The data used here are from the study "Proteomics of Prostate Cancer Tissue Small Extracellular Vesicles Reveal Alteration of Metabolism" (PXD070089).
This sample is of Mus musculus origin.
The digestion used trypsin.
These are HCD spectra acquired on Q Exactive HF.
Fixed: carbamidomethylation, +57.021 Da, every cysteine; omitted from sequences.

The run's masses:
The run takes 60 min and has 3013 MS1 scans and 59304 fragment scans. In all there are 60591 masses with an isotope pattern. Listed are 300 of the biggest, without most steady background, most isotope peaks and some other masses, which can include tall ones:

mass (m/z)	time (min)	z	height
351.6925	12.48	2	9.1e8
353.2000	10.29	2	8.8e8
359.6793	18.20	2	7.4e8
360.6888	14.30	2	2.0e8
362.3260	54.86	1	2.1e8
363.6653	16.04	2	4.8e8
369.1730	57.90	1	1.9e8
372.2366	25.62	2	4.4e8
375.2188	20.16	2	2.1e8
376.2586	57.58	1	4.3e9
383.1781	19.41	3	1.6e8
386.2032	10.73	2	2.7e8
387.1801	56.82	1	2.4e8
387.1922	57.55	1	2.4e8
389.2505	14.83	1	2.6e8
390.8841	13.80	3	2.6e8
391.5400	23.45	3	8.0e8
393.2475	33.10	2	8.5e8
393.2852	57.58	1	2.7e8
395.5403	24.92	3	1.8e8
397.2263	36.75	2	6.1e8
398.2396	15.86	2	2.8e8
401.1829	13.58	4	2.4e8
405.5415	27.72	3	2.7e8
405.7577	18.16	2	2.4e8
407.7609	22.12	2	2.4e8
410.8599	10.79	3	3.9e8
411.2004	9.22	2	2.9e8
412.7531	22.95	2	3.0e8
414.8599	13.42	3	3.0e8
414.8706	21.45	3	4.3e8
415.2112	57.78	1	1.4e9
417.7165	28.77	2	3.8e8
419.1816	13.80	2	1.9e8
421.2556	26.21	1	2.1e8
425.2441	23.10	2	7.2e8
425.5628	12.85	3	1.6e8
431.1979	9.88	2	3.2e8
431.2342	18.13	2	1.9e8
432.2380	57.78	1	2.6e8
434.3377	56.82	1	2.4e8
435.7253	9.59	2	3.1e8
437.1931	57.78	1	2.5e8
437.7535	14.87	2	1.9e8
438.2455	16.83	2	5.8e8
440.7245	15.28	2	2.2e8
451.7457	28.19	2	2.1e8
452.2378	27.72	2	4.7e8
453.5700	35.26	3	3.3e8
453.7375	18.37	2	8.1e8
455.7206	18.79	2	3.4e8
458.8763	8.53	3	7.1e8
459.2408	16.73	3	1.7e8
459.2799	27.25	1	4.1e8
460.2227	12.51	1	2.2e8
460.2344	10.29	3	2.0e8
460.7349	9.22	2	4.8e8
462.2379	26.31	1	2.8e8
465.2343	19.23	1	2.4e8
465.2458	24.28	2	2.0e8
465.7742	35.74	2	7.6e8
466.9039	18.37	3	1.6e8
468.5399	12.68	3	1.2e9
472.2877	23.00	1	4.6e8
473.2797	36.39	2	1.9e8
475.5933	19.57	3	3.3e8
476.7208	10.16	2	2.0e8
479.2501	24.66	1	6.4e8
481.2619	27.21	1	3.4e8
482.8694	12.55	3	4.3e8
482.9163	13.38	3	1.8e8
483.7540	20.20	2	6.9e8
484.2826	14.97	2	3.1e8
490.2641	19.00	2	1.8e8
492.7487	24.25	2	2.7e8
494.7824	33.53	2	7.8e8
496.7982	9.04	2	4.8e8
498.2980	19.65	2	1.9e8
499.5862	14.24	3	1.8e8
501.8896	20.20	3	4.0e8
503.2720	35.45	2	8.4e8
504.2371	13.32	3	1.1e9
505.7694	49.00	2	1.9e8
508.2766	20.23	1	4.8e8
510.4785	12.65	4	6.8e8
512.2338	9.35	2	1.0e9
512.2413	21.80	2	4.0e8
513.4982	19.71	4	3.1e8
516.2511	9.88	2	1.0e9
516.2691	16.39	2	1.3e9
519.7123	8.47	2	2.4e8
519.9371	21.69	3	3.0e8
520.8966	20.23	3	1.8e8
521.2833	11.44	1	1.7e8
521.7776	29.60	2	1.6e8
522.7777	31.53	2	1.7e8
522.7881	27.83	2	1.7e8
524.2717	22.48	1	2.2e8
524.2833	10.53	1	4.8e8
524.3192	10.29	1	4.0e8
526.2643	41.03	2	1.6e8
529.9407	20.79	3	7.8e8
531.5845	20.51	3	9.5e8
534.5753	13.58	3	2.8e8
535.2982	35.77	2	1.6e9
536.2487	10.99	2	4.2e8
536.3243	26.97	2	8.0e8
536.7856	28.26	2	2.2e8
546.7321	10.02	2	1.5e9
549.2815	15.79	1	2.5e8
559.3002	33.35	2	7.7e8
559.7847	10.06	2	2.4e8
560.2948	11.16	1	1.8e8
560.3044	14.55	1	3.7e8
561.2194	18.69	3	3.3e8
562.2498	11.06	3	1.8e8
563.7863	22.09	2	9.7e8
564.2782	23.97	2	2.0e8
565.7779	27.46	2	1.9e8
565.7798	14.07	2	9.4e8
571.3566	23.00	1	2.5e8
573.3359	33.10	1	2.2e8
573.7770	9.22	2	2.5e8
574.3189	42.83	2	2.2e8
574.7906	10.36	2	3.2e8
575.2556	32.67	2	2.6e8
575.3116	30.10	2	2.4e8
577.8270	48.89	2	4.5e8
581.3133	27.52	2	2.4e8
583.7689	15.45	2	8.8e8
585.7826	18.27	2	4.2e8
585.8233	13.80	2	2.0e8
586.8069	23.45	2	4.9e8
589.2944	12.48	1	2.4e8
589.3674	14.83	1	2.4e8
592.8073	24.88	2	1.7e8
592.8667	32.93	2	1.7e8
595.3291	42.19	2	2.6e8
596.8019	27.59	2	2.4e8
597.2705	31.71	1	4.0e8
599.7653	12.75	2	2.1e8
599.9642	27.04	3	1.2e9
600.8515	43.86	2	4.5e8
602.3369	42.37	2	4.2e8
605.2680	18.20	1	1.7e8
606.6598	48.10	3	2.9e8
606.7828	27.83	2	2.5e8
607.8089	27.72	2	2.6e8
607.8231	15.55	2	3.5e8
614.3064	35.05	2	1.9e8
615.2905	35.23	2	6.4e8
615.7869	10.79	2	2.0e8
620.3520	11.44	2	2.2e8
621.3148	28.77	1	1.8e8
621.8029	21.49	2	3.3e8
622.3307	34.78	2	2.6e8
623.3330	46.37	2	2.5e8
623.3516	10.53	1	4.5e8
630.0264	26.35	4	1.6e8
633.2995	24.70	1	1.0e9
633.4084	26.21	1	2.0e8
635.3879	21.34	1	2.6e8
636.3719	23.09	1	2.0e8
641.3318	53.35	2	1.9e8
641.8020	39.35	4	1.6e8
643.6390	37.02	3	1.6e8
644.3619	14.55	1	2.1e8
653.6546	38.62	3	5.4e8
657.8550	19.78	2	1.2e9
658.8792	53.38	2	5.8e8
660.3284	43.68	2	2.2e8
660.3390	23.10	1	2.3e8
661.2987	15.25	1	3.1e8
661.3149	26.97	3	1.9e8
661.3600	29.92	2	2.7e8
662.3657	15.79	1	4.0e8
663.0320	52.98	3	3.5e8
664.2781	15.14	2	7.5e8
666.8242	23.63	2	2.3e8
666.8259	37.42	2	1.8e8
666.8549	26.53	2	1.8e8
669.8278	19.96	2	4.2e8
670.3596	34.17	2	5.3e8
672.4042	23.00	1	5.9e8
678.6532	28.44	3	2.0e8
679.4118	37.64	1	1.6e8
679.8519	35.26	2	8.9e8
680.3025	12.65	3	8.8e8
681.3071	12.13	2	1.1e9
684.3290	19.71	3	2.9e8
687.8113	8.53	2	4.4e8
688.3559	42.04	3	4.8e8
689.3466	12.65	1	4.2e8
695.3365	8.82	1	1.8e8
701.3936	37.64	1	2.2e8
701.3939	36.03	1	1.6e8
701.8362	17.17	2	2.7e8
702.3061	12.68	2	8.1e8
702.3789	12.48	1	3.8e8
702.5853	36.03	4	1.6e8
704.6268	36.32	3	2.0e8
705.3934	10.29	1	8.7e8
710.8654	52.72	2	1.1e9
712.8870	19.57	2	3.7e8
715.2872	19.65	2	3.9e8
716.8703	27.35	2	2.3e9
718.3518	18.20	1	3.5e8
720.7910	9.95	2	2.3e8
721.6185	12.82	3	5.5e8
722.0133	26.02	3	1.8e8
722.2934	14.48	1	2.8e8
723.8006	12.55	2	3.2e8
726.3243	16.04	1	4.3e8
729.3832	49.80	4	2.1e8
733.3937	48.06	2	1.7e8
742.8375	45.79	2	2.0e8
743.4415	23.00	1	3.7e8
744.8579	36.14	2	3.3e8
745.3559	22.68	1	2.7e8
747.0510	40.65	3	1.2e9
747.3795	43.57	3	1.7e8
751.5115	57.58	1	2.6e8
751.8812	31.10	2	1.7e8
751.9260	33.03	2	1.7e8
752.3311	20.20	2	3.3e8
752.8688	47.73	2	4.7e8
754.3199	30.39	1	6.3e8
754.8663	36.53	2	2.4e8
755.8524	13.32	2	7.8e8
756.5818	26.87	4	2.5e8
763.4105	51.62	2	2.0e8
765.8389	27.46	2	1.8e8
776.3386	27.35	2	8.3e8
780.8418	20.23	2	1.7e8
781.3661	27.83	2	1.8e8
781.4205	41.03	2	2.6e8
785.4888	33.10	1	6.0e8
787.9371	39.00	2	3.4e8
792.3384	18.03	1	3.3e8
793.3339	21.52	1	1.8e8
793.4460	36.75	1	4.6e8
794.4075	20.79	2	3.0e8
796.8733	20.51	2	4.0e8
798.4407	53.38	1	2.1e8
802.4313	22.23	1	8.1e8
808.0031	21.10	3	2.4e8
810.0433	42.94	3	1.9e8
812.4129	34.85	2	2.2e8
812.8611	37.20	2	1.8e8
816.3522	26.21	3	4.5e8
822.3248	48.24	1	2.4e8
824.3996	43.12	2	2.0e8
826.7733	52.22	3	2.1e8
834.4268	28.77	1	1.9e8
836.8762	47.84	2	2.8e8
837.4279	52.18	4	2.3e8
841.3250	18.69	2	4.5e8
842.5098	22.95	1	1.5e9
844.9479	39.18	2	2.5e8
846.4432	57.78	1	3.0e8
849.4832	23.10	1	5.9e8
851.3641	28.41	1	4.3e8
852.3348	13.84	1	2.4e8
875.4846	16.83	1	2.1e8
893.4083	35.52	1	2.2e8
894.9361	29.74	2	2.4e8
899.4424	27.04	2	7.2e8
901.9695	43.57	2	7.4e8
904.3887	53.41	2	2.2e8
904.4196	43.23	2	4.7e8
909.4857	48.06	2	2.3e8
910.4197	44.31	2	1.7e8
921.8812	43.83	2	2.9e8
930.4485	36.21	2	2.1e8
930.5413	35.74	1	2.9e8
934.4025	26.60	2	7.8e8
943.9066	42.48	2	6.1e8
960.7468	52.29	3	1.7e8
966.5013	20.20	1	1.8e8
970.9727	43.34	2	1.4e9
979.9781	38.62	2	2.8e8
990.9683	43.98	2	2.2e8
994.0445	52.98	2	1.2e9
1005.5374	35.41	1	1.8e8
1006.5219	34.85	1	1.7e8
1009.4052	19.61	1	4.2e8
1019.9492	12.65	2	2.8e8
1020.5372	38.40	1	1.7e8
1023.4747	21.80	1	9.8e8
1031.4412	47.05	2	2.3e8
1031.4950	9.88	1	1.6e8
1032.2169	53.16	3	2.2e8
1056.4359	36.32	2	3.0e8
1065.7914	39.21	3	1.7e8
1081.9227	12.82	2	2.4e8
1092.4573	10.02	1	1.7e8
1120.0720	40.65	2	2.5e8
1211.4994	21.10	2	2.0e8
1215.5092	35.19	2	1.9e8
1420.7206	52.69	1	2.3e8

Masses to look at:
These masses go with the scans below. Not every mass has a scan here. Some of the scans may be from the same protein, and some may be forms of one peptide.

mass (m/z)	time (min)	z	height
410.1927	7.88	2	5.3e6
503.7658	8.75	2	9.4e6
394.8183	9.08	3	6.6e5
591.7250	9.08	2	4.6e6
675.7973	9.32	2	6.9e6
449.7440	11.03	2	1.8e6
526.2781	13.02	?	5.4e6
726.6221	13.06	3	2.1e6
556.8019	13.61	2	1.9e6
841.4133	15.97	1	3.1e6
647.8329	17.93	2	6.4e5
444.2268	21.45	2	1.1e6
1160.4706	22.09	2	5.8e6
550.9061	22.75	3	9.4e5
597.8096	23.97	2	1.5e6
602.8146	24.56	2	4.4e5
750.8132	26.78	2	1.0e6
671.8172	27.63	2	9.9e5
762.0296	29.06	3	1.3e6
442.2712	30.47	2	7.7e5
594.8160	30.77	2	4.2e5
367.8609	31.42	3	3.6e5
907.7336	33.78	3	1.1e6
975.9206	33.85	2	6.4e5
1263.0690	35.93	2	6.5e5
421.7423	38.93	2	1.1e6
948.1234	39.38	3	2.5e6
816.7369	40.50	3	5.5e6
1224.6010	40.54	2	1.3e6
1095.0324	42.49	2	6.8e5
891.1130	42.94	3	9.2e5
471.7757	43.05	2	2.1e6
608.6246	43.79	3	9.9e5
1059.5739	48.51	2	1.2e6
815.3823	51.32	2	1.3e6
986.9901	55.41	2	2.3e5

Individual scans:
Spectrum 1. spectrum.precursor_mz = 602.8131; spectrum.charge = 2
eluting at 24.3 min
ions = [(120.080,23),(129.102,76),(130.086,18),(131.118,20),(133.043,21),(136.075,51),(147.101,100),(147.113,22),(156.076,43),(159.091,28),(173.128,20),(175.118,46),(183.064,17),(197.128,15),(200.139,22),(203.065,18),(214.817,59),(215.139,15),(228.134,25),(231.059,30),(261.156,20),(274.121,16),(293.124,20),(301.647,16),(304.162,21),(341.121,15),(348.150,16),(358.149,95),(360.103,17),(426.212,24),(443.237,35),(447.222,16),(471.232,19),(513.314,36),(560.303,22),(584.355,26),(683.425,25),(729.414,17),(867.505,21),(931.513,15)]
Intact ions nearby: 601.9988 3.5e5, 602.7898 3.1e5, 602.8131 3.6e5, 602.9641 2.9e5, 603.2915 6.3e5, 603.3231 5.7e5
Leading candidate: LCTM[+15.9949]VAPQLR, fairly high
Protein: Protein-cysteine N-palmitoyltransferase HHAT-like protein (Hhatl, Q9D1G3)
Marked peaks:
133.043  Imm-C(cam)
175.118  y1
274.121  b2
513.314  y4
584.355  y5
683.425  y6
867.505  y8-64
931.513  y8

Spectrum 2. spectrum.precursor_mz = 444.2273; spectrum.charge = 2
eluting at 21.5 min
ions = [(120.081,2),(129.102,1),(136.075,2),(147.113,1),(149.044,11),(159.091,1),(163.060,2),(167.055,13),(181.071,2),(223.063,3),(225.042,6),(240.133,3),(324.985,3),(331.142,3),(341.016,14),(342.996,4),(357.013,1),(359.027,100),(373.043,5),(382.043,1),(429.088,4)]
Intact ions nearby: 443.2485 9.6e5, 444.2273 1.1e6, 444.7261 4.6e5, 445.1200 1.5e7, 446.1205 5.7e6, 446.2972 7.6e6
Leading candidate: PMHDFLK, very low
Protein: Surfeit locus protein 4 (Surf4, Q64310), if the peptide is right
Marked peaks:
120.081  Imm-F
129.102  y1-18
147.113  y1

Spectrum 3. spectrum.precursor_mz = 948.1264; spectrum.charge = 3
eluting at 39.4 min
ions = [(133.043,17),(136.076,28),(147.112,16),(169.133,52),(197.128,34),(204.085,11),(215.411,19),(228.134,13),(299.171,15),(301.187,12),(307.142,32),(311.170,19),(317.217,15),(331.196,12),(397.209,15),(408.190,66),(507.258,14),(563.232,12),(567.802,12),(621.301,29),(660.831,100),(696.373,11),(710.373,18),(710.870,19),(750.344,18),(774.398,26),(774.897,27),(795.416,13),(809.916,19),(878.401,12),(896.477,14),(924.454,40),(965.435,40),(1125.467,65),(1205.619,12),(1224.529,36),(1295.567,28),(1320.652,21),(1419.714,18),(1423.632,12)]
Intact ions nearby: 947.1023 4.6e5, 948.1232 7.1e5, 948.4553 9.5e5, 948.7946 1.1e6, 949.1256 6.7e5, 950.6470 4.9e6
Leading candidate: PVNTFVHEPLADVQAVCSQENVTCK, high
Protein: Ribonuclease pancreatic (Rnase1, P00683)
Marked peaks:
133.043  Imm-C(cam)
147.112  y1
169.133  a2
197.128  b2
228.134  VQ internal
299.171  VQA internal
307.142  y2
311.170  b3
397.209  PLAD internal
408.190  y3
507.258  y4
563.232  y9^2
567.802  b10^2
621.301  y5
660.831  b12^2
710.373  b13^2
710.870  b13^2+i
750.344  y6
774.398  b14^2
774.897  b14^2+i
795.416  b7
809.916  b15^2
878.401  y7
924.454  b8
965.435  y8
1125.467  y9
1205.619  b11
1224.529  y10
1295.567  y11
1320.652  b12
1419.714  b13
1423.632  y12

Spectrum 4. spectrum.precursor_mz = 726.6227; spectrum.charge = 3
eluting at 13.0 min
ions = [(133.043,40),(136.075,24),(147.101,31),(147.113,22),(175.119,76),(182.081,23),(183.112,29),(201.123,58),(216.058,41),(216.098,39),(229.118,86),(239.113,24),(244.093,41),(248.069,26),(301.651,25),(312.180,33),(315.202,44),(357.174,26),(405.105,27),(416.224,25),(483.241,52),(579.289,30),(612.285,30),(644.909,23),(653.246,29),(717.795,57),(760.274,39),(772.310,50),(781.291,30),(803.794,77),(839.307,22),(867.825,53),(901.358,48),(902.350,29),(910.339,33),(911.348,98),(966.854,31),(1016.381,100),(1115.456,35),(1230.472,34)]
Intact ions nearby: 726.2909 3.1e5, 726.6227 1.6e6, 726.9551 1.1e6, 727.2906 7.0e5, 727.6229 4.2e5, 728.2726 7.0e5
Leading candidate: LDQSGASCEDVDECEGNHR, high
Protein: Fibrillin-1 (Fbn1, Q61554)
Marked peaks:
133.043  Imm-C(cam)
175.119  y1
201.123  a2
216.098  QS internal
229.118  b2
244.093  DQ internal
248.069  SC internal
312.180  y2
357.174  b3
405.105  CED internal
483.241  y4
612.285  y5
760.274  y12^2
772.310  y6
803.794  y13^2
839.307  y14^2
867.825  y15^2
901.358  y7
902.350  y16-18^2
911.348  y16^2
966.854  y17-17^2
1016.381  y8
1115.456  y9
1230.472  y10

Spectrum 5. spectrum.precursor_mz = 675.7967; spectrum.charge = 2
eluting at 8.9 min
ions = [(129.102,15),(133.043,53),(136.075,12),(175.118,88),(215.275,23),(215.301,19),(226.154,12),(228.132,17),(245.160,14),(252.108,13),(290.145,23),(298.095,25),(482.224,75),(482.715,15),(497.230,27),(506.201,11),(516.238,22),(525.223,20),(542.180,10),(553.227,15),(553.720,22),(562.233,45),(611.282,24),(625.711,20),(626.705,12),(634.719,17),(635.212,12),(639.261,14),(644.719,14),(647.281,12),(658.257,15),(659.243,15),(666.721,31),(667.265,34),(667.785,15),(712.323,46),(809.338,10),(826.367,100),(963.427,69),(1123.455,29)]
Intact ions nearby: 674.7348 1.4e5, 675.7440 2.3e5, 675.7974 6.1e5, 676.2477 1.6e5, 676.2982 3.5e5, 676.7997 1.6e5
Leading candidate: GGICHNTEGSYR, high
Protein: Fibrillin-1 (Fbn1, Q61554)
Marked peaks:
133.043  Imm-C(cam)
136.075  Imm-Y
175.118  y1
228.132  b3
252.108  HN internal
298.095  CH internal
482.224  y8^2
497.230  a5
525.223  b5
553.227  y9-18^2
553.720  y9-17^2
562.233  y9^2
611.282  y5
639.261  b6
647.281  y11^2
712.323  y6
809.338  y7-17
826.367  y7
963.427  y8
1123.455  y9

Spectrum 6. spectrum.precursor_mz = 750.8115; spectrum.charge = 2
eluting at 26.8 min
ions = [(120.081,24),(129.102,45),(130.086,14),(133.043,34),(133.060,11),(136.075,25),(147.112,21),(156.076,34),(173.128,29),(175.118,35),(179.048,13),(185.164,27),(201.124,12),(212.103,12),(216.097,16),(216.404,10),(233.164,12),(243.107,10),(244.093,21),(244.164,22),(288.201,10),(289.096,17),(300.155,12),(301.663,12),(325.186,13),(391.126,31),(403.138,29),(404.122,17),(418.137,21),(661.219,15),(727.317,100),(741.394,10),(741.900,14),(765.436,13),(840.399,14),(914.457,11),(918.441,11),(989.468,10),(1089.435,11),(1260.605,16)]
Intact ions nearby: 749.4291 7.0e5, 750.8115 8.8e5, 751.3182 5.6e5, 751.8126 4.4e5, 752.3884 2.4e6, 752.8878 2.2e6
Leading candidate: NECQEIPNICSH, high
Protein: Fibrillin-1 (Fbn1, Q61554)
Marked peaks:
133.043  Imm-C(cam)
156.076  y1
216.097  a2
243.107  y2
244.093  b2
325.186  IPN internal
403.138  y3
404.122  b3
418.137  ECQ internal
661.219  b5
727.317  y6
840.399  y7

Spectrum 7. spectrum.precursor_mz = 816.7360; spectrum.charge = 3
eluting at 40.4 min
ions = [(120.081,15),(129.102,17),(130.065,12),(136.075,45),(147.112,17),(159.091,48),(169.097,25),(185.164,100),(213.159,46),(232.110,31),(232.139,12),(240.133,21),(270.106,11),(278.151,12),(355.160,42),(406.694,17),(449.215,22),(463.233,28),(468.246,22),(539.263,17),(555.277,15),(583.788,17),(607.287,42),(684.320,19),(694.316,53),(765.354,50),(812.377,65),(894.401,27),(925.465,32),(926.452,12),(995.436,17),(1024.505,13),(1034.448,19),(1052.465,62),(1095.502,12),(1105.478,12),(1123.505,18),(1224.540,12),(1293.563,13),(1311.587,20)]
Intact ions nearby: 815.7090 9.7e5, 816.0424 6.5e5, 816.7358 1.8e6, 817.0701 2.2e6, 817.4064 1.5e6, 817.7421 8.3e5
Leading candidate: VIPAADLSEQISTAGTEASGTGNMK, high
Protein: Glycogen phosphorylase, muscle form (Pygm, Q9WUB3)
Marked peaks:
129.102  y1-18
147.112  y1
169.097  PA internal
185.164  a2
213.159  b2
240.133  PAA internal
278.151  y2
355.160  PAAD internal
449.215  y4
468.246  PAADL internal
555.277  PAADLS internal
607.287  y6
694.316  y7
765.354  y8
894.401  y9
995.436  y10
1034.448  y11-18
1052.465  y11
1105.478  y12-18
1123.505  y12
1224.540  y13
1293.563  y14-18
1311.587  y14

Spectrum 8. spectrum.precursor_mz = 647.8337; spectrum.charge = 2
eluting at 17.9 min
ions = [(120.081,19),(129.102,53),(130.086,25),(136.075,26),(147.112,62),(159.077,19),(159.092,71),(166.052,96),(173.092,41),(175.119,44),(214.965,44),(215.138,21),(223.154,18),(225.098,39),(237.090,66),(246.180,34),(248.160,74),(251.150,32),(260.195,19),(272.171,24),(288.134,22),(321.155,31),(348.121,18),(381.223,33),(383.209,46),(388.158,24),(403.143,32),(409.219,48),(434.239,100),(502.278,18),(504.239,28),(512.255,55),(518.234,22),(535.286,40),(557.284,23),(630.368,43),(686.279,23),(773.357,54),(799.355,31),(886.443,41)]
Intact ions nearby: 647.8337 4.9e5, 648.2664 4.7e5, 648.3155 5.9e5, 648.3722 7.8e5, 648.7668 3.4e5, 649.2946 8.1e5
Leading candidate: SALHITDCHLK, high
Protein: Ribonuclease pancreatic (Rnase1, P00683)
Marked peaks:
129.102  y1-18
130.086  y1-17
147.112  y1
159.077  b2
260.195  y2
381.223  a4
409.219  b4
512.255  y8^2
518.234  b9^2
557.284  y4
773.357  y6
886.443  y7

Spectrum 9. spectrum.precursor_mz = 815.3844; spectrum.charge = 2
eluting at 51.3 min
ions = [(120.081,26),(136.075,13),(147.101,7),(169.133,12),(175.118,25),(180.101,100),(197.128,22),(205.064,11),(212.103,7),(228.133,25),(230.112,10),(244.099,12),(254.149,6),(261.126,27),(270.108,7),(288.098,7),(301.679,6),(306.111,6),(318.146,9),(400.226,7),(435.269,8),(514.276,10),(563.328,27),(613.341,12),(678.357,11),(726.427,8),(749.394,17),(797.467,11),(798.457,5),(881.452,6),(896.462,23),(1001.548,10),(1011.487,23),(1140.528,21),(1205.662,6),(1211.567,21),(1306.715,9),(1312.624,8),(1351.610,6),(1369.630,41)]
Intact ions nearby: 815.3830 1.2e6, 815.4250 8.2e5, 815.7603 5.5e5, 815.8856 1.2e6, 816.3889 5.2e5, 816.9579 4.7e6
Leading candidate: LM[+15.9949]GTAEDFADQFLR, high
Protein: Surfeit locus protein 4 (Surf4, Q64310)
Marked peaks:
120.081  Imm-F
175.118  y1
197.128  b2-64
205.064  M[+15.9949]G internal
212.103  GTA-18 internal
230.112  GTA internal
254.149  b3-64
261.126  b2
288.098  M[+15.9949]GT-18 internal
306.111  M[+15.9949]GT internal
318.146  b3
435.269  y3
563.328  y4
678.357  y5
749.394  y6
896.462  y7
1011.487  y8
1140.528  y9
1211.567  y10
1312.624  y11
1351.610  y12-18
1369.630  y12

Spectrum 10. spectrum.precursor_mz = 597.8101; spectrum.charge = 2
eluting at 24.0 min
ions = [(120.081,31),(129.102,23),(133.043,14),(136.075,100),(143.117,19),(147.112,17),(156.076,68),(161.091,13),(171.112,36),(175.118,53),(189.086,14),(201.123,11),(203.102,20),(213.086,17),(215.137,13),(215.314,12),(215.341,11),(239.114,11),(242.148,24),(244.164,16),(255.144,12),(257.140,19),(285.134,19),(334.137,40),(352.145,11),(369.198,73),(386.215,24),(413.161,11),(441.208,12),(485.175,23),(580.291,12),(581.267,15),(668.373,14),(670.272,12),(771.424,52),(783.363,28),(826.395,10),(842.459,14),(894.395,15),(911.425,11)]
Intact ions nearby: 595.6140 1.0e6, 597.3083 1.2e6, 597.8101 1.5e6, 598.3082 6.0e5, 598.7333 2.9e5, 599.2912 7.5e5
Leading candidate: VAIQLNDTHPS, high
Protein: Glycogen phosphorylase, muscle form (Pygm, Q9WUB3)
Marked peaks:
143.117  a2
171.112  b2
203.102  y2
441.208  y4
670.272  y6
783.363  y7
894.395  y8-17
911.425  y8

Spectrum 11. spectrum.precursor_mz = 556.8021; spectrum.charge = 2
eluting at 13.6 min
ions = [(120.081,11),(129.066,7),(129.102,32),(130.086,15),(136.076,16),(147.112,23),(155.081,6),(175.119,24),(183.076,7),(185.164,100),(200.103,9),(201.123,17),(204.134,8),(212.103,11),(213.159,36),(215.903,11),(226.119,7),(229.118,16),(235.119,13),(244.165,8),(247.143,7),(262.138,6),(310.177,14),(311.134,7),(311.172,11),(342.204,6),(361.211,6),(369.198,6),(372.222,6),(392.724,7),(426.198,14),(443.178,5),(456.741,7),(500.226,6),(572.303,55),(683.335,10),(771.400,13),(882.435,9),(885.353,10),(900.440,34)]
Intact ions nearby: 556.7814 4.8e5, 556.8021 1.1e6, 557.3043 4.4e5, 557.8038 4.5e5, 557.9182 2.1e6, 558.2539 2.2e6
Leading candidate: LVEAQPNVDK, high
Protein: 2-oxoglutarate dehydrogenase complex component E1 (Ogdh, Q60597)
Marked peaks:
129.102  y1-18
130.086  y1-17
147.112  y1
185.164  a2
200.103  AQ internal
201.123  VE-28 internal
212.103  PN internal
213.159  b2
226.119  QP internal
229.118  VE internal
262.138  y2
311.172  PNV internal
342.204  b3
361.211  y3
426.198  EAQP internal
572.303  y5
683.335  y6-17
771.400  y7
882.435  y8-18
900.440  y8

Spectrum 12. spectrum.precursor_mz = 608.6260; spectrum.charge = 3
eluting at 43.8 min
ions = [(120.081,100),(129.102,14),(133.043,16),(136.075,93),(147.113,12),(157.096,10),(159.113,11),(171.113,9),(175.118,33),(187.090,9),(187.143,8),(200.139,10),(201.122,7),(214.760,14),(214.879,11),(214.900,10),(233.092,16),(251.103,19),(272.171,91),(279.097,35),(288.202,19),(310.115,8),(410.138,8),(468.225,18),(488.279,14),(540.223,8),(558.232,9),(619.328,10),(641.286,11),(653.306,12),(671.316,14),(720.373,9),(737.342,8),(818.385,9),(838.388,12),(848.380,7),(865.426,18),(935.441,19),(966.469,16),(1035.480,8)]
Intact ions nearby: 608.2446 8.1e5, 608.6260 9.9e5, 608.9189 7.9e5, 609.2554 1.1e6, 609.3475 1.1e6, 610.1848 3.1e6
Leading candidate: DGHFTLFAPTNEAFEK, high
Protein: Periostin (Postn, Q62009)
Marked peaks:
120.081  Imm-F
129.102  y1-18
147.113  y1
310.115  b3
468.225  y8^2
540.223  b5-18
558.232  b5
653.306  b6-18
671.316  b6
737.342  y6
818.385  b7
838.388  y7
935.441  y8

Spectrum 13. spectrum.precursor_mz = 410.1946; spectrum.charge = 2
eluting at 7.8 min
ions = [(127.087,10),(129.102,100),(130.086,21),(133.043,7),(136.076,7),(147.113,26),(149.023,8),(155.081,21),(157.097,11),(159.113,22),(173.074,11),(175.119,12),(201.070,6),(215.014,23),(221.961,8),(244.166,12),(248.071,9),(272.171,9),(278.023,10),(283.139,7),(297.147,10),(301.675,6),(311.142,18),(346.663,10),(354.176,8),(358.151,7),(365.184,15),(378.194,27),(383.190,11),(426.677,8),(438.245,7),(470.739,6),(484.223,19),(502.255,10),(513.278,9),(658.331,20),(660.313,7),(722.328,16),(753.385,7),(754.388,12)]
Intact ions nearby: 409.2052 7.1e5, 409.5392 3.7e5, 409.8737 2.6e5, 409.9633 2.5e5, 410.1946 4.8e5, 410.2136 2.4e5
Leading candidate: PGYHM[+15.9949]AK, high
Protein: Glycogen phosphorylase, muscle form (Pygm, Q9WUB3) (or a close relative)
Marked peaks:
127.087  a2
129.102  y1-18
130.086  y1-17
136.076  Imm-Y
147.113  y1
155.081  b2
358.151  GYH internal
365.184  y3
378.194  prec-64^2
438.245  y4-64
658.331  y6-64
722.328  y6

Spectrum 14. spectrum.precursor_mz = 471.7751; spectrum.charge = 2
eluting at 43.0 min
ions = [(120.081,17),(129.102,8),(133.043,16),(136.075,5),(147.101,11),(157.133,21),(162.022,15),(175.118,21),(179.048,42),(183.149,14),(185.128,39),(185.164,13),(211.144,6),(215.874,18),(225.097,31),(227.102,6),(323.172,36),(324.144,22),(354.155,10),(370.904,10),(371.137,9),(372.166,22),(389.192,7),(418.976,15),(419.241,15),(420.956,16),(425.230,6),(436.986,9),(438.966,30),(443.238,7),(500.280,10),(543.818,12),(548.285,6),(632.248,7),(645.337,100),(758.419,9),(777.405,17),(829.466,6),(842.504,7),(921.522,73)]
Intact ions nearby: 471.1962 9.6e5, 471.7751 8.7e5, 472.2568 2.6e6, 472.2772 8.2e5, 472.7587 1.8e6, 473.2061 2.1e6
Leading candidate: LAIPELMR, high
Protein: Glycogen phosphorylase, muscle form (Pygm, Q9WUB3) (or a close relative)
Marked peaks:
157.133  a2
175.118  y1
185.128  b2
323.172  y5^2
419.241  y3
548.285  y4
645.337  y5
758.419  y6

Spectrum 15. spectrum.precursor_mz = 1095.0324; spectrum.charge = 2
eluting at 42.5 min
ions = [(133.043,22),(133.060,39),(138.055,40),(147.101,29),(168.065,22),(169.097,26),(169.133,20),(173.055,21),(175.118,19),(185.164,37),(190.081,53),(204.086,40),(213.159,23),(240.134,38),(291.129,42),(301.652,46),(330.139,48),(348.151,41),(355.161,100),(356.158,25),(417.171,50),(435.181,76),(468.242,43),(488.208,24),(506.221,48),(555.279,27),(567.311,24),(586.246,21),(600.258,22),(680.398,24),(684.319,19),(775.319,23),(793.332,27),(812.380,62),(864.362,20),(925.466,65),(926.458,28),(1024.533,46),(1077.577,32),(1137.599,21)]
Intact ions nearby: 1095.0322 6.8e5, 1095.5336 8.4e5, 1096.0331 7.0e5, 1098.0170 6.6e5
Against scan 7, this peptide measures about 259.14 Da lighter. Shared peaks include that scan's b2. Shifted by that mass: scan 7's y4 to 190.081 (y2 here), y6 to 348.151 (y4 here), y7 to 435.181 (y5 here), y8 to 506.221 (y6 here), y11 to 793.332 (y9 here).
Leading candidate: VIPAADLSEQISTAGTEASGTGN, high
Protein: Glycogen phosphorylase, muscle form (Pygm, Q9WUB3)
Marked peaks:
133.060  y1
169.097  PA internal
173.055  y2-17
185.164  a2
190.081  y2
213.159  b2
240.134  PAA internal
291.129  y3
330.139  y4-18
348.151  y4
355.161  PAAD internal
417.171  y5-18
435.181  y5
468.242  PAADL internal
488.208  y6-18
506.221  y6
555.279  PAADLS internal
567.311  b6
680.398  b7
775.319  y9-18
793.332  y9
864.362  y10
1024.533  b10
1137.599  b11

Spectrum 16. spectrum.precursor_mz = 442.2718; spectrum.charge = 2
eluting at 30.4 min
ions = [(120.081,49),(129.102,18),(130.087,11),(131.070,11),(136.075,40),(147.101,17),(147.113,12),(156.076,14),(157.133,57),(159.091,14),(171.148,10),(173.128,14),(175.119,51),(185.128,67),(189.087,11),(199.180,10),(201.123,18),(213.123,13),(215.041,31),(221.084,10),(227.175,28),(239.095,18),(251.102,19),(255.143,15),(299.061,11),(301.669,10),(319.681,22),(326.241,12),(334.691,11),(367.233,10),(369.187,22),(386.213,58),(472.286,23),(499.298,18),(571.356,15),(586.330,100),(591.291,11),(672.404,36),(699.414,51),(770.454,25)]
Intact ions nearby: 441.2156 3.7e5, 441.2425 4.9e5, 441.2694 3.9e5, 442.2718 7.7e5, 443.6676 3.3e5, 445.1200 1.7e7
Leading candidate: LAISIPNR, high
Protein: Metalloreductase STEAP4 (Steap4, Q923B6)
Marked peaks:
157.133  a2
173.128  IS-28 internal
175.119  y1
185.128  b2
201.123  IS internal
367.233  b4-18
369.187  y3-17
386.213  y3
499.298  y4
586.330  y5
699.414  y6
770.454  y7

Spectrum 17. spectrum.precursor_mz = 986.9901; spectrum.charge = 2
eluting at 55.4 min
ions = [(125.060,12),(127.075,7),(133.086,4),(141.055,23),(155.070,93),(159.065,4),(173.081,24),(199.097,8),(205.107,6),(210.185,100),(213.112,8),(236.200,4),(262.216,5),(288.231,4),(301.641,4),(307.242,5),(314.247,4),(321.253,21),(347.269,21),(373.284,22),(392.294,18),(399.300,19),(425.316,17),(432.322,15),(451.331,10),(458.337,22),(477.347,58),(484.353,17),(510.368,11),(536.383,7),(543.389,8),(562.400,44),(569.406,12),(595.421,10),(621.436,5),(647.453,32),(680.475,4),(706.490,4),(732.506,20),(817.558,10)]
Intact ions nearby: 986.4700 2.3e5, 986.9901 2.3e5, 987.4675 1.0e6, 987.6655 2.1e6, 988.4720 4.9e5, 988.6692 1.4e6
Leading candidate: none found

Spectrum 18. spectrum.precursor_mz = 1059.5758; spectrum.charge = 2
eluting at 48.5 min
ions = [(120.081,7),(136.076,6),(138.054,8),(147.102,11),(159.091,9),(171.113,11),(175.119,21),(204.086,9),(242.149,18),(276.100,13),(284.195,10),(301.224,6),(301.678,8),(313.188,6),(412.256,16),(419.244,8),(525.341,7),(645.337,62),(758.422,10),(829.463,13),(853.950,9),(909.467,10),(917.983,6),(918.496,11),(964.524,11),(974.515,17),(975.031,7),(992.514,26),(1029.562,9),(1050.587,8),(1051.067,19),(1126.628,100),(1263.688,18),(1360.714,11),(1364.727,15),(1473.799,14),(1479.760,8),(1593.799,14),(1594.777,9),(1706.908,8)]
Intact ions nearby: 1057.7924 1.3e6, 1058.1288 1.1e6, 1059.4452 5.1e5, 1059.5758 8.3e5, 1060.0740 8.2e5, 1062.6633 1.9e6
Relative to scan 10, the neutral mass is about 923.53 Da heavier. The peaks in common include that scan's b2. Shifted by that mass: scan 10's y2 to 1126.628 (y10 here), y4 to 1364.727 (y12 here), y6 to 1593.799 (y14 here), y7 to 1706.908 (y15 here).
Leading candidate: VAIQLNDTHPSLAIPELMR, high
Protein: Glycogen phosphorylase, muscle form (Pygm, Q9WUB3)
Marked peaks:
171.113  b2
175.119  y1
242.149  IQ internal
284.195  b3
313.188  AIQ internal
412.256  b4
419.244  y3
525.341  b5
645.337  y5
758.422  y6
829.463  y7
853.950  y15^2
909.467  y16-17^2
917.983  y16^2
964.524  a9
974.515  y17^2
992.514  b9
1029.562  y9
1050.587  prec-18^2
1051.067  prec-17^2
1126.628  y10
1263.688  y11
1360.714  b13
1364.727  y12
1473.799  b14
1479.760  y13
1593.799  y14
1706.908  y15

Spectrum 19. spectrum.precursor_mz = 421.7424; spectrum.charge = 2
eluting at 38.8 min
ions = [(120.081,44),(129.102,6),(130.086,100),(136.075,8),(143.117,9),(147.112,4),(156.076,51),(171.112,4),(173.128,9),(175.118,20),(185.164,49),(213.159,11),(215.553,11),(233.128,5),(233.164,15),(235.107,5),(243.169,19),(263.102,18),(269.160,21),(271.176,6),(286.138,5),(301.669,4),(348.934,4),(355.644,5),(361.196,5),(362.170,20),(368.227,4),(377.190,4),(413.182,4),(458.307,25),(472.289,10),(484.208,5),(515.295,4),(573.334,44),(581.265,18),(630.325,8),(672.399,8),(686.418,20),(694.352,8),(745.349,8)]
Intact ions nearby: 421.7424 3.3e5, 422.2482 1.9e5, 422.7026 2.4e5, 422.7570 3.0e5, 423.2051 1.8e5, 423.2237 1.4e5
Leading candidate: LVDFVIH, high
Protein: Actin-related protein 2/3 complex subunit 4 (Arpc4, P59999)
Marked peaks:
120.081  Imm-F
156.076  y1
185.164  a2
213.159  b2
269.160  y2
362.170  VDF internal
368.227  y3
515.295  y4
630.325  y5

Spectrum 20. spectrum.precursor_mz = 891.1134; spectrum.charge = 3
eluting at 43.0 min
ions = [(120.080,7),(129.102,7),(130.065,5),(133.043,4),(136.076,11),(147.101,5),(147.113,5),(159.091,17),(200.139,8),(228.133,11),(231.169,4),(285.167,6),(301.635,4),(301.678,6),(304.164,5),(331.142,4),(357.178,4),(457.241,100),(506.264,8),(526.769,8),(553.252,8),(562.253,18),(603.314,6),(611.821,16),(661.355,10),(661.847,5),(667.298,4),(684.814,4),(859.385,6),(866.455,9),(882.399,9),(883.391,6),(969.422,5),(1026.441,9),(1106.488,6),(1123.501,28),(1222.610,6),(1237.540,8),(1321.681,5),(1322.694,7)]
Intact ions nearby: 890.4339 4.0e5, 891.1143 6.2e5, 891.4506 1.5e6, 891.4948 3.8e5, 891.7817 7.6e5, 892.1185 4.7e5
Leading candidate: QRPGQGLEWIGVINPGSGGTNYNEK, high
Protein: Immunoglobulin heavy variable V1-54 (Ighv1-54, A0A075B5W5)
Marked peaks:
129.102  y1-18
136.076  Imm-Y
147.113  y1
159.091  Imm-W
200.139  IN-28 internal
228.133  IN internal
285.167  b2
526.769  b9^2
553.252  y4
562.253  y11^2
603.314  b11-17^2
611.821  b11^2
661.355  b12^2
667.298  y5
866.455  b8
882.399  y8
969.422  y9
1026.441  y10
1106.488  y11-17
1123.501  y11
1222.610  b11
1237.540  y12
1321.681  b12
1322.694  b12+i

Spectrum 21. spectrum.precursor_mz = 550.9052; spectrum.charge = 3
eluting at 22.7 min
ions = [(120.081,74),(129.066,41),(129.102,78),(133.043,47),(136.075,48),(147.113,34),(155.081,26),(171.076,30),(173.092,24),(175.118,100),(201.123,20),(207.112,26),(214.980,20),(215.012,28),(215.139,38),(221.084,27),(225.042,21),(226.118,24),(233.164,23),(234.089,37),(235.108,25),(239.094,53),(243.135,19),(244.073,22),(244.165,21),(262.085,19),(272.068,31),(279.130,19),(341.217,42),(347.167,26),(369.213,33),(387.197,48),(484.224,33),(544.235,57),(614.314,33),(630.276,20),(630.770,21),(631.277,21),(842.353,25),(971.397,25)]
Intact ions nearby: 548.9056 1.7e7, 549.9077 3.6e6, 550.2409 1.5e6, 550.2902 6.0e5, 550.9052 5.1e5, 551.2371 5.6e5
Leading candidate: CTSFALESCAHPDR, fairly high
Protein: Protein-cysteine N-palmitoyltransferase HHAT-like protein (Hhatl, Q9D1G3)
Marked peaks:
120.081  Imm-F
133.043  a1
175.118  y1
234.089  a2
244.073  b2-18
262.085  b2
387.197  y3
842.353  y7
971.397  y8

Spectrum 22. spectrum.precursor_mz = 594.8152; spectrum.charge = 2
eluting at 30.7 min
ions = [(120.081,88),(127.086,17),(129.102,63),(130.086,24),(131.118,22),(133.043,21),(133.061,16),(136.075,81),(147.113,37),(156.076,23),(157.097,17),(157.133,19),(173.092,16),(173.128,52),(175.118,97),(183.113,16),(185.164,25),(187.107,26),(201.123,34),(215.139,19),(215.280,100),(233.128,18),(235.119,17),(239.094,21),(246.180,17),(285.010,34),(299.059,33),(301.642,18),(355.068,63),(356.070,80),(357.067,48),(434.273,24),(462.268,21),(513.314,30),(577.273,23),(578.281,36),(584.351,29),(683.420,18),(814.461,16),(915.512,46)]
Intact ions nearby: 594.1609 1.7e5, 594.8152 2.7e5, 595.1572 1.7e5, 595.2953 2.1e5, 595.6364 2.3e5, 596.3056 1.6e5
Relative to scan 1, the neutral mass is about 16.00 Da lighter. Shared peaks include scan 1's y1, y4, y5 and y6. Moved by the same mass: that scan's y8 to 915.512.
Leading candidate: LCTMVAPQLR, high
Protein: Protein-cysteine N-palmitoyltransferase HHAT-like protein (Hhatl, Q9D1G3)
Marked peaks:
133.043  Imm-C(cam)
175.118  y1
513.314  y4
584.351  y5
683.420  y6
814.461  y7
915.512  y8

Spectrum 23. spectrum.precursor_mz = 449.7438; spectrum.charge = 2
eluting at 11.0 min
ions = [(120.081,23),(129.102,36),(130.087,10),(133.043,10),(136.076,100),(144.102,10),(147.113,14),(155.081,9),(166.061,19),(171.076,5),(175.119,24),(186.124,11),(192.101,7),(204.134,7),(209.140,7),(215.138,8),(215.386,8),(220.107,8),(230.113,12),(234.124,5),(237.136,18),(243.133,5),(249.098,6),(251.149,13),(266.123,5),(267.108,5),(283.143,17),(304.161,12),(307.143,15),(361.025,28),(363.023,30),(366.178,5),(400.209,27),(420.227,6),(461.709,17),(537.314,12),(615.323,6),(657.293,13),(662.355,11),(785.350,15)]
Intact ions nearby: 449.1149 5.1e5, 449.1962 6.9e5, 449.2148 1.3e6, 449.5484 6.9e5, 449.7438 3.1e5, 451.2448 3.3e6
Leading candidate: VHEILCK, high
Protein: Annexin A2 (Anxa2, P07356)
Marked peaks:
129.102  y1-18
130.087  y1-17
133.043  Imm-C(cam)
147.113  y1
209.140  a2
237.136  b2
307.143  y2
366.178  b3
400.209  y6^2
420.227  y3
662.355  y5

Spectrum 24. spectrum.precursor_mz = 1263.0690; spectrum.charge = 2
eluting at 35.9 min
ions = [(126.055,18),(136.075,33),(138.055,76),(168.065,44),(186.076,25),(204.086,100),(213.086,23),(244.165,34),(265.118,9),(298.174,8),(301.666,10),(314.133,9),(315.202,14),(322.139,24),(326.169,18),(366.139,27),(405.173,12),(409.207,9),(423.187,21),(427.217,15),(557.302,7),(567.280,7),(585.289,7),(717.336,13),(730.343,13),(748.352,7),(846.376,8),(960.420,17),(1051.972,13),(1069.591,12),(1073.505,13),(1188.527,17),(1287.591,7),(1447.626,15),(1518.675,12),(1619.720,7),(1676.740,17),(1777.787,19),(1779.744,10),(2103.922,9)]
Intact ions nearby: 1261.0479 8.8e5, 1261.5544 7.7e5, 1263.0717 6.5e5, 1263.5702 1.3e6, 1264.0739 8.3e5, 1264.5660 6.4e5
Leading candidate: TGYTPDITGTACVDLNECNQAPK, high
Protein: Fibrillin-1 (Fbn1, Q61554)
Marked peaks:
136.075  Imm-Y
213.086  PD internal
244.165  y2
265.118  YT internal
298.174  y3-17
314.133  TPD internal
315.202  y3
322.139  b3
326.169  PDI internal
405.173  b4-18
423.187  b4
427.217  TPDI internal
557.302  y5
585.289  PDITGT internal
717.336  y6
730.343  b7-18
748.352  b7
846.376  y7
960.420  y8
1051.972  y19^2
1073.505  y9
1188.527  y10
1287.591  y11
1447.626  y12
1518.675  y13
1619.720  y14
1676.740  y15
1777.787  y16

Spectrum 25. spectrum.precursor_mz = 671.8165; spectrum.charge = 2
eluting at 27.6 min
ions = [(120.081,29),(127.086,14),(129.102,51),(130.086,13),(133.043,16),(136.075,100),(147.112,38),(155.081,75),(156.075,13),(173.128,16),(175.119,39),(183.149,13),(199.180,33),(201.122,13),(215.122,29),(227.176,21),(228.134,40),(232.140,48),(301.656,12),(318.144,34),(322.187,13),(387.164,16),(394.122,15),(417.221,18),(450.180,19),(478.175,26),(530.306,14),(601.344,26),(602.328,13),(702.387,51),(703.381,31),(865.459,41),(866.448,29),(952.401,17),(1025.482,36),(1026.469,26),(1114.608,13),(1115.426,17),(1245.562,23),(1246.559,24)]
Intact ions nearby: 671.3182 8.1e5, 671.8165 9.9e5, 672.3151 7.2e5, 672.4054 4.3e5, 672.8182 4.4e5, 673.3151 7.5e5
Leading candidate: PGYCYTALANGR, high
Protein: Fibrillin-1 (Fbn1, Q61554)
Marked peaks:
127.086  a2
133.043  Imm-C(cam)
136.075  Imm-Y
155.081  b2
175.119  y1
232.140  y2
318.144  b3
417.221  y4
450.180  a4
478.175  b4
530.306  y5
601.344  y6
702.387  y7
865.459  y8
1025.482  y9
1245.562  y11
1246.559  y11+i

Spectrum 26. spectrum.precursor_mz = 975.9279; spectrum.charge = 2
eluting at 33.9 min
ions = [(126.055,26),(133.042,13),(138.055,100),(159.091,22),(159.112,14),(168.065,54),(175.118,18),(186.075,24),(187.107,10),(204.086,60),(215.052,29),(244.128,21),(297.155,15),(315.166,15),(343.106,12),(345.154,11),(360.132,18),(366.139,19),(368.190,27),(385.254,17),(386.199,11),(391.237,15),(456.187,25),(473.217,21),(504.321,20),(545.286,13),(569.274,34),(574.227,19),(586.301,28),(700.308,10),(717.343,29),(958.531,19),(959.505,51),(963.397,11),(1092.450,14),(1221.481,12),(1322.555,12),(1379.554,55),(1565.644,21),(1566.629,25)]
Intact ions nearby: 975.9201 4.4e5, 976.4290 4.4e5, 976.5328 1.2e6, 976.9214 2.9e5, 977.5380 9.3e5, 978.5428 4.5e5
Leading candidate: SVGAAWGTEECEECPLR, fairly high
Protein: Fibrillin-1 (Fbn1, Q61554)
Marked peaks:
133.042  Imm-C(cam)
159.091  Imm-W
159.112  a2
175.118  y1
187.107  b2
244.128  b3
297.155  b4-18
315.166  b4
345.154  WGT internal
368.190  b5-18
385.254  y3
386.199  b5
545.286  y4
963.397  y7
1092.450  y8
1221.481  y9
1379.554  y11
1565.644  y12

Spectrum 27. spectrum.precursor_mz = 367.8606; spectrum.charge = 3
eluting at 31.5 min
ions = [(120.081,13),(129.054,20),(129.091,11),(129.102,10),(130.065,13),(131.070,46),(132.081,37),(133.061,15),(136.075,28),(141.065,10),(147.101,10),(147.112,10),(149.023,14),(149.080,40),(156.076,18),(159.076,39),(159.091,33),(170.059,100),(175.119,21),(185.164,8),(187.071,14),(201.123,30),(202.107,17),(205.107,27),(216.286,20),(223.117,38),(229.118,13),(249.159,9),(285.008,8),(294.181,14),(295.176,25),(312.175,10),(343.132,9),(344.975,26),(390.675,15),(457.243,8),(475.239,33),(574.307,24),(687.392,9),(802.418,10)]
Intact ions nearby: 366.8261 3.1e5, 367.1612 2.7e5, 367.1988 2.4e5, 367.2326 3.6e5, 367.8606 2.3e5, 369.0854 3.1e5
Leading candidate: DALDIVYHR, high
Protein: Nebulin (Neb, A0A571BF58)
Marked peaks:
136.075  Imm-Y
159.076  a2
175.119  y1
187.071  b2
312.175  y2
475.239  y3
574.307  y4
687.392  y5
802.418  y6

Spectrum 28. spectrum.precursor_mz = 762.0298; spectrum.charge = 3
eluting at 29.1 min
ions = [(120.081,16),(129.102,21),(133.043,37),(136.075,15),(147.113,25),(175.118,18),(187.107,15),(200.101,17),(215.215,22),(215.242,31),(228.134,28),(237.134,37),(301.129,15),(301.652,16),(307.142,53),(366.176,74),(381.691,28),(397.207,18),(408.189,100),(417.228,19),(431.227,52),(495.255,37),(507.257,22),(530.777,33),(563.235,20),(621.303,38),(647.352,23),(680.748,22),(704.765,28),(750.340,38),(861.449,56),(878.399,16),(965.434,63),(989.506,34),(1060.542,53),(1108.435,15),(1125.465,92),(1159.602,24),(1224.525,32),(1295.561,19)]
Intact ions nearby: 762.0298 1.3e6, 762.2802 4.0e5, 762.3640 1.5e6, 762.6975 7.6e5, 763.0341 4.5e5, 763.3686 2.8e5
Against scan 3, the neutral mass is about 558.29 Da lighter. The peaks in common include scan 3's y5, y6, y7, y8, y9, y9^2, y10 and y11. Moved by the same mass, divided by the ion's charge: that scan's b12^2 to 381.691 (b7^2 here), b13^2 to 431.227 (b8^2 here), b14^2 to 495.255 (b9^2 here), b15^2 to 530.777 (b10^2 here).
Leading candidate: VHEPLADVQAVCSQENVTCK, high
Protein: Ribonuclease pancreatic (Rnase1, P00683)
Marked peaks:
129.102  y1-18
133.043  Imm-C(cam)
147.113  y1
200.101  QA internal
228.134  VQ internal
237.134  b2
307.142  y2
366.176  b3
381.691  b7^2
397.207  PLAD internal
408.189  y3
431.227  b8^2
495.255  b9^2
507.257  y4
530.777  b10^2
563.235  y9^2
621.303  y5
647.352  b6
750.340  y6
861.449  b8
878.399  y7
965.434  y8
989.506  b9
1060.542  b10
1108.435  y9-17
1125.465  y9
1159.602  b11
1224.525  y10
1295.561  y11

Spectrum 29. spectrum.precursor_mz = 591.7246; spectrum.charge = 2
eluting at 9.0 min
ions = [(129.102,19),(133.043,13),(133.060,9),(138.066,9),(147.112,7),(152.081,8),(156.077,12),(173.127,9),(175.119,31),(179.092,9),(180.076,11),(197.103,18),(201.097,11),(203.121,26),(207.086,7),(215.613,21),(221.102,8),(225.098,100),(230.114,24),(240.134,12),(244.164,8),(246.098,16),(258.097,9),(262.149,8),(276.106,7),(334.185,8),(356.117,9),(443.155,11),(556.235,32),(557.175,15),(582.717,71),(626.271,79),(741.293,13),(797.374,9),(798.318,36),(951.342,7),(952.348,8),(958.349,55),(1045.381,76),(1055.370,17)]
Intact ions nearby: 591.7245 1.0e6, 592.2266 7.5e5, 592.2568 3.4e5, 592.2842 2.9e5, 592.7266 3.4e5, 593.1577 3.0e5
Leading candidate: HSCGDGFCSR, high
Protein: Fibrillin-1 (Fbn1, Q61554)
Marked peaks:
133.043  Imm-C(cam)
175.119  y1
197.103  a2
207.086  b2-18
225.098  b2
262.149  y2
557.175  b5
582.717  prec-18^2
626.271  y5
741.293  y6
798.318  y7
958.349  y8
1045.381  y9

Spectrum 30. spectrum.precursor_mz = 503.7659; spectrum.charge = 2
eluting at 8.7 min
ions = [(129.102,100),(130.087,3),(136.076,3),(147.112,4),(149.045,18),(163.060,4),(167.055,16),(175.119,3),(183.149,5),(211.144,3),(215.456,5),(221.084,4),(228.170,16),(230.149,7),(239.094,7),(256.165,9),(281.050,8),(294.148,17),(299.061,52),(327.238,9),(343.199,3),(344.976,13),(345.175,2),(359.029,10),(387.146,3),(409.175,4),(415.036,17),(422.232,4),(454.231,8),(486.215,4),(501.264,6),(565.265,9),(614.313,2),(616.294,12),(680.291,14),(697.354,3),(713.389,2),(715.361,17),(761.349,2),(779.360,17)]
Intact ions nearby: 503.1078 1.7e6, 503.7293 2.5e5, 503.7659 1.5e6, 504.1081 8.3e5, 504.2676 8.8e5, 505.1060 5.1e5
Leading candidate: KVVEM[+15.9949]EQK, fairly high
Protein: Nebulin (Neb, A0A571BF58)
Marked peaks:
129.102  y1-18
130.087  y1-17
147.112  y1
211.144  b2-17
228.170  b2
327.238  b3
616.294  y5-64
680.291  y5
715.361  y6-64
761.349  y6-18
779.360  y6

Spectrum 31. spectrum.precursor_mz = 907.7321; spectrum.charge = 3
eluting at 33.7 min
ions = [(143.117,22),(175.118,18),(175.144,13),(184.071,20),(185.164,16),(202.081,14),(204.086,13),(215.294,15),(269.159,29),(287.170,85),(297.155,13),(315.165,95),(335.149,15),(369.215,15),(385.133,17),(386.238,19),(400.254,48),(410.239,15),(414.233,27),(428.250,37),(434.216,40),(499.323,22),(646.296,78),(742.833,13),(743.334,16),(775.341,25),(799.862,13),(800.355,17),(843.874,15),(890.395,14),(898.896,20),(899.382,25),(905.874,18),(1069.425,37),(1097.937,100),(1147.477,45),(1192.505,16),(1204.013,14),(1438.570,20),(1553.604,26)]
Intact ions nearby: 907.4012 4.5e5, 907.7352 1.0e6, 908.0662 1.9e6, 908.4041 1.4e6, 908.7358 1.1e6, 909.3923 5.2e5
Leading candidate: GSGIIVGPDDSAVDMDECKEPDVCR, high
Protein: Fibrillin-1 (Fbn1, Q61554)
Marked peaks:
175.118  y1
184.071  b3-18
202.081  b3
287.170  a4
297.155  b4-18
315.165  b4
335.149  y2
385.133  GPDD internal
400.254  a5
410.239  b5-18
428.250  b5
434.216  y3
646.296  y5
775.341  y6
905.874  y15^2
1069.425  y18^2
1097.937  y19^2
1147.477  y20^2
1192.505  y9
1204.013  y21^2
1438.570  y11
1553.604  y12

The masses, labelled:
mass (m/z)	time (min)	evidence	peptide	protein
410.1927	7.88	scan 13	PGYHM[+15.9949]AK	Pygm (or a close relative)
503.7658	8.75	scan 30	KVVEM[+15.9949]EQK	Neb
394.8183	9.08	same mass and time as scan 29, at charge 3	HSCGDGFCSR	Fbn1
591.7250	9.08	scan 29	HSCGDGFCSR	Fbn1
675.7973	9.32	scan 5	GGICHNTEGSYR	Fbn1
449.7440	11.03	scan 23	VHEILCK	Anxa2
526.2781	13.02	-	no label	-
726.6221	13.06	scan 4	LDQSGASCEDVDECEGNHR	Fbn1
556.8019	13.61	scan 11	LVEAQPNVDK	Ogdh
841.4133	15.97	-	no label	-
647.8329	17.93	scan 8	SALHITDCHLK	Rnase1
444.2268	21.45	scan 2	PMHDFLK (only a guess)	Surf4, if the peptide is right
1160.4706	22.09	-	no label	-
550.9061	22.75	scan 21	CTSFALESCAHPDR	Hhatl
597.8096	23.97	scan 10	VAIQLNDTHPS	Pygm
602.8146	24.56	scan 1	LCTM[+15.9949]VAPQLR	Hhatl
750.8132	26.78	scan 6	NECQEIPNICSH	Fbn1
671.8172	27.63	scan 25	PGYCYTALANGR	Fbn1
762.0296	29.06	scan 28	VHEPLADVQAVCSQENVTCK	Rnase1
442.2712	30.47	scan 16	LAISIPNR	Steap4
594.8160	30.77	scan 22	LCTMVAPQLR	Hhatl
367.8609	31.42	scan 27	DALDIVYHR	Neb
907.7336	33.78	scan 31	GSGIIVGPDDSAVDMDECKEPDVCR	Fbn1
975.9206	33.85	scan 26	SVGAAWGTEECEECPLR	Fbn1
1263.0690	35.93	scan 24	TGYTPDITGTACVDLNECNQAPK	Fbn1
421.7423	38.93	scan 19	LVDFVIH	Arpc4
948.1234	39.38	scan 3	PVNTFVHEPLADVQAVCSQENVTCK	Rnase1
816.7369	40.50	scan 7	VIPAADLSEQISTAGTEASGTGNMK	Pygm
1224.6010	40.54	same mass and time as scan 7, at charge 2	VIPAADLSEQISTAGTEASGTGNMK	Pygm
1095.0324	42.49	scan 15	VIPAADLSEQISTAGTEASGTGN	Pygm
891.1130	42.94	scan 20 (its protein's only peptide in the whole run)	QRPGQGLEWIGVINPGSGGTNYNEK	Ighv1-54 (rests on one peptide)
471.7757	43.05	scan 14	LAIPELMR	Pygm (or a close relative)
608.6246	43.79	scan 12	DGHFTLFAPTNEAFEK	Postn
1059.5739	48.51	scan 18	VAIQLNDTHPSLAIPELMR	Pygm
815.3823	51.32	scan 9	LM[+15.9949]GTAEDFADQFLR	Surf4
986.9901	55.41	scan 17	no label	-

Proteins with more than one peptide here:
- Scans 1, 21 and 22: 2 peptides of Protein-cysteine N-palmitoyltransferase HHAT-like protein (Hhatl, Q9D1G3). These scans cover residues 89-98 and 187-200 of its 503 residues.
- Scans 3, 8 and 28: 3 peptides of Ribonuclease pancreatic (Rnase1, P00683). These scans cover residues 67-91 and 102-112 of its 149 residues.
- Scans 4, 5, 6, 24, 25, 26, 29 and 31: 8 peptides of Fibrillin-1 (Fbn1, Q61554). These scans cover residues 87-96, 333-344, 985-1001, 1128-1139, 1853-1864, 2116-2140, 2433-2455 and 2560-2578 of its 2873 residues.
- Scans 7, 10, 13, 14, 15 and 18: 6 peptides of Glycogen phosphorylase, muscle form (Pygm, Q9WUB3). These scans cover residues 334-352, 612-618 and 657-681 of its 842 residues. 2 of the peptides could also come from a close relative.
- Scans 27 and 30: 2 peptides of Nebulin (Neb, A0A571BF58). These scans cover residues 6006-6014 and 7331-7338 of its 7523 residues.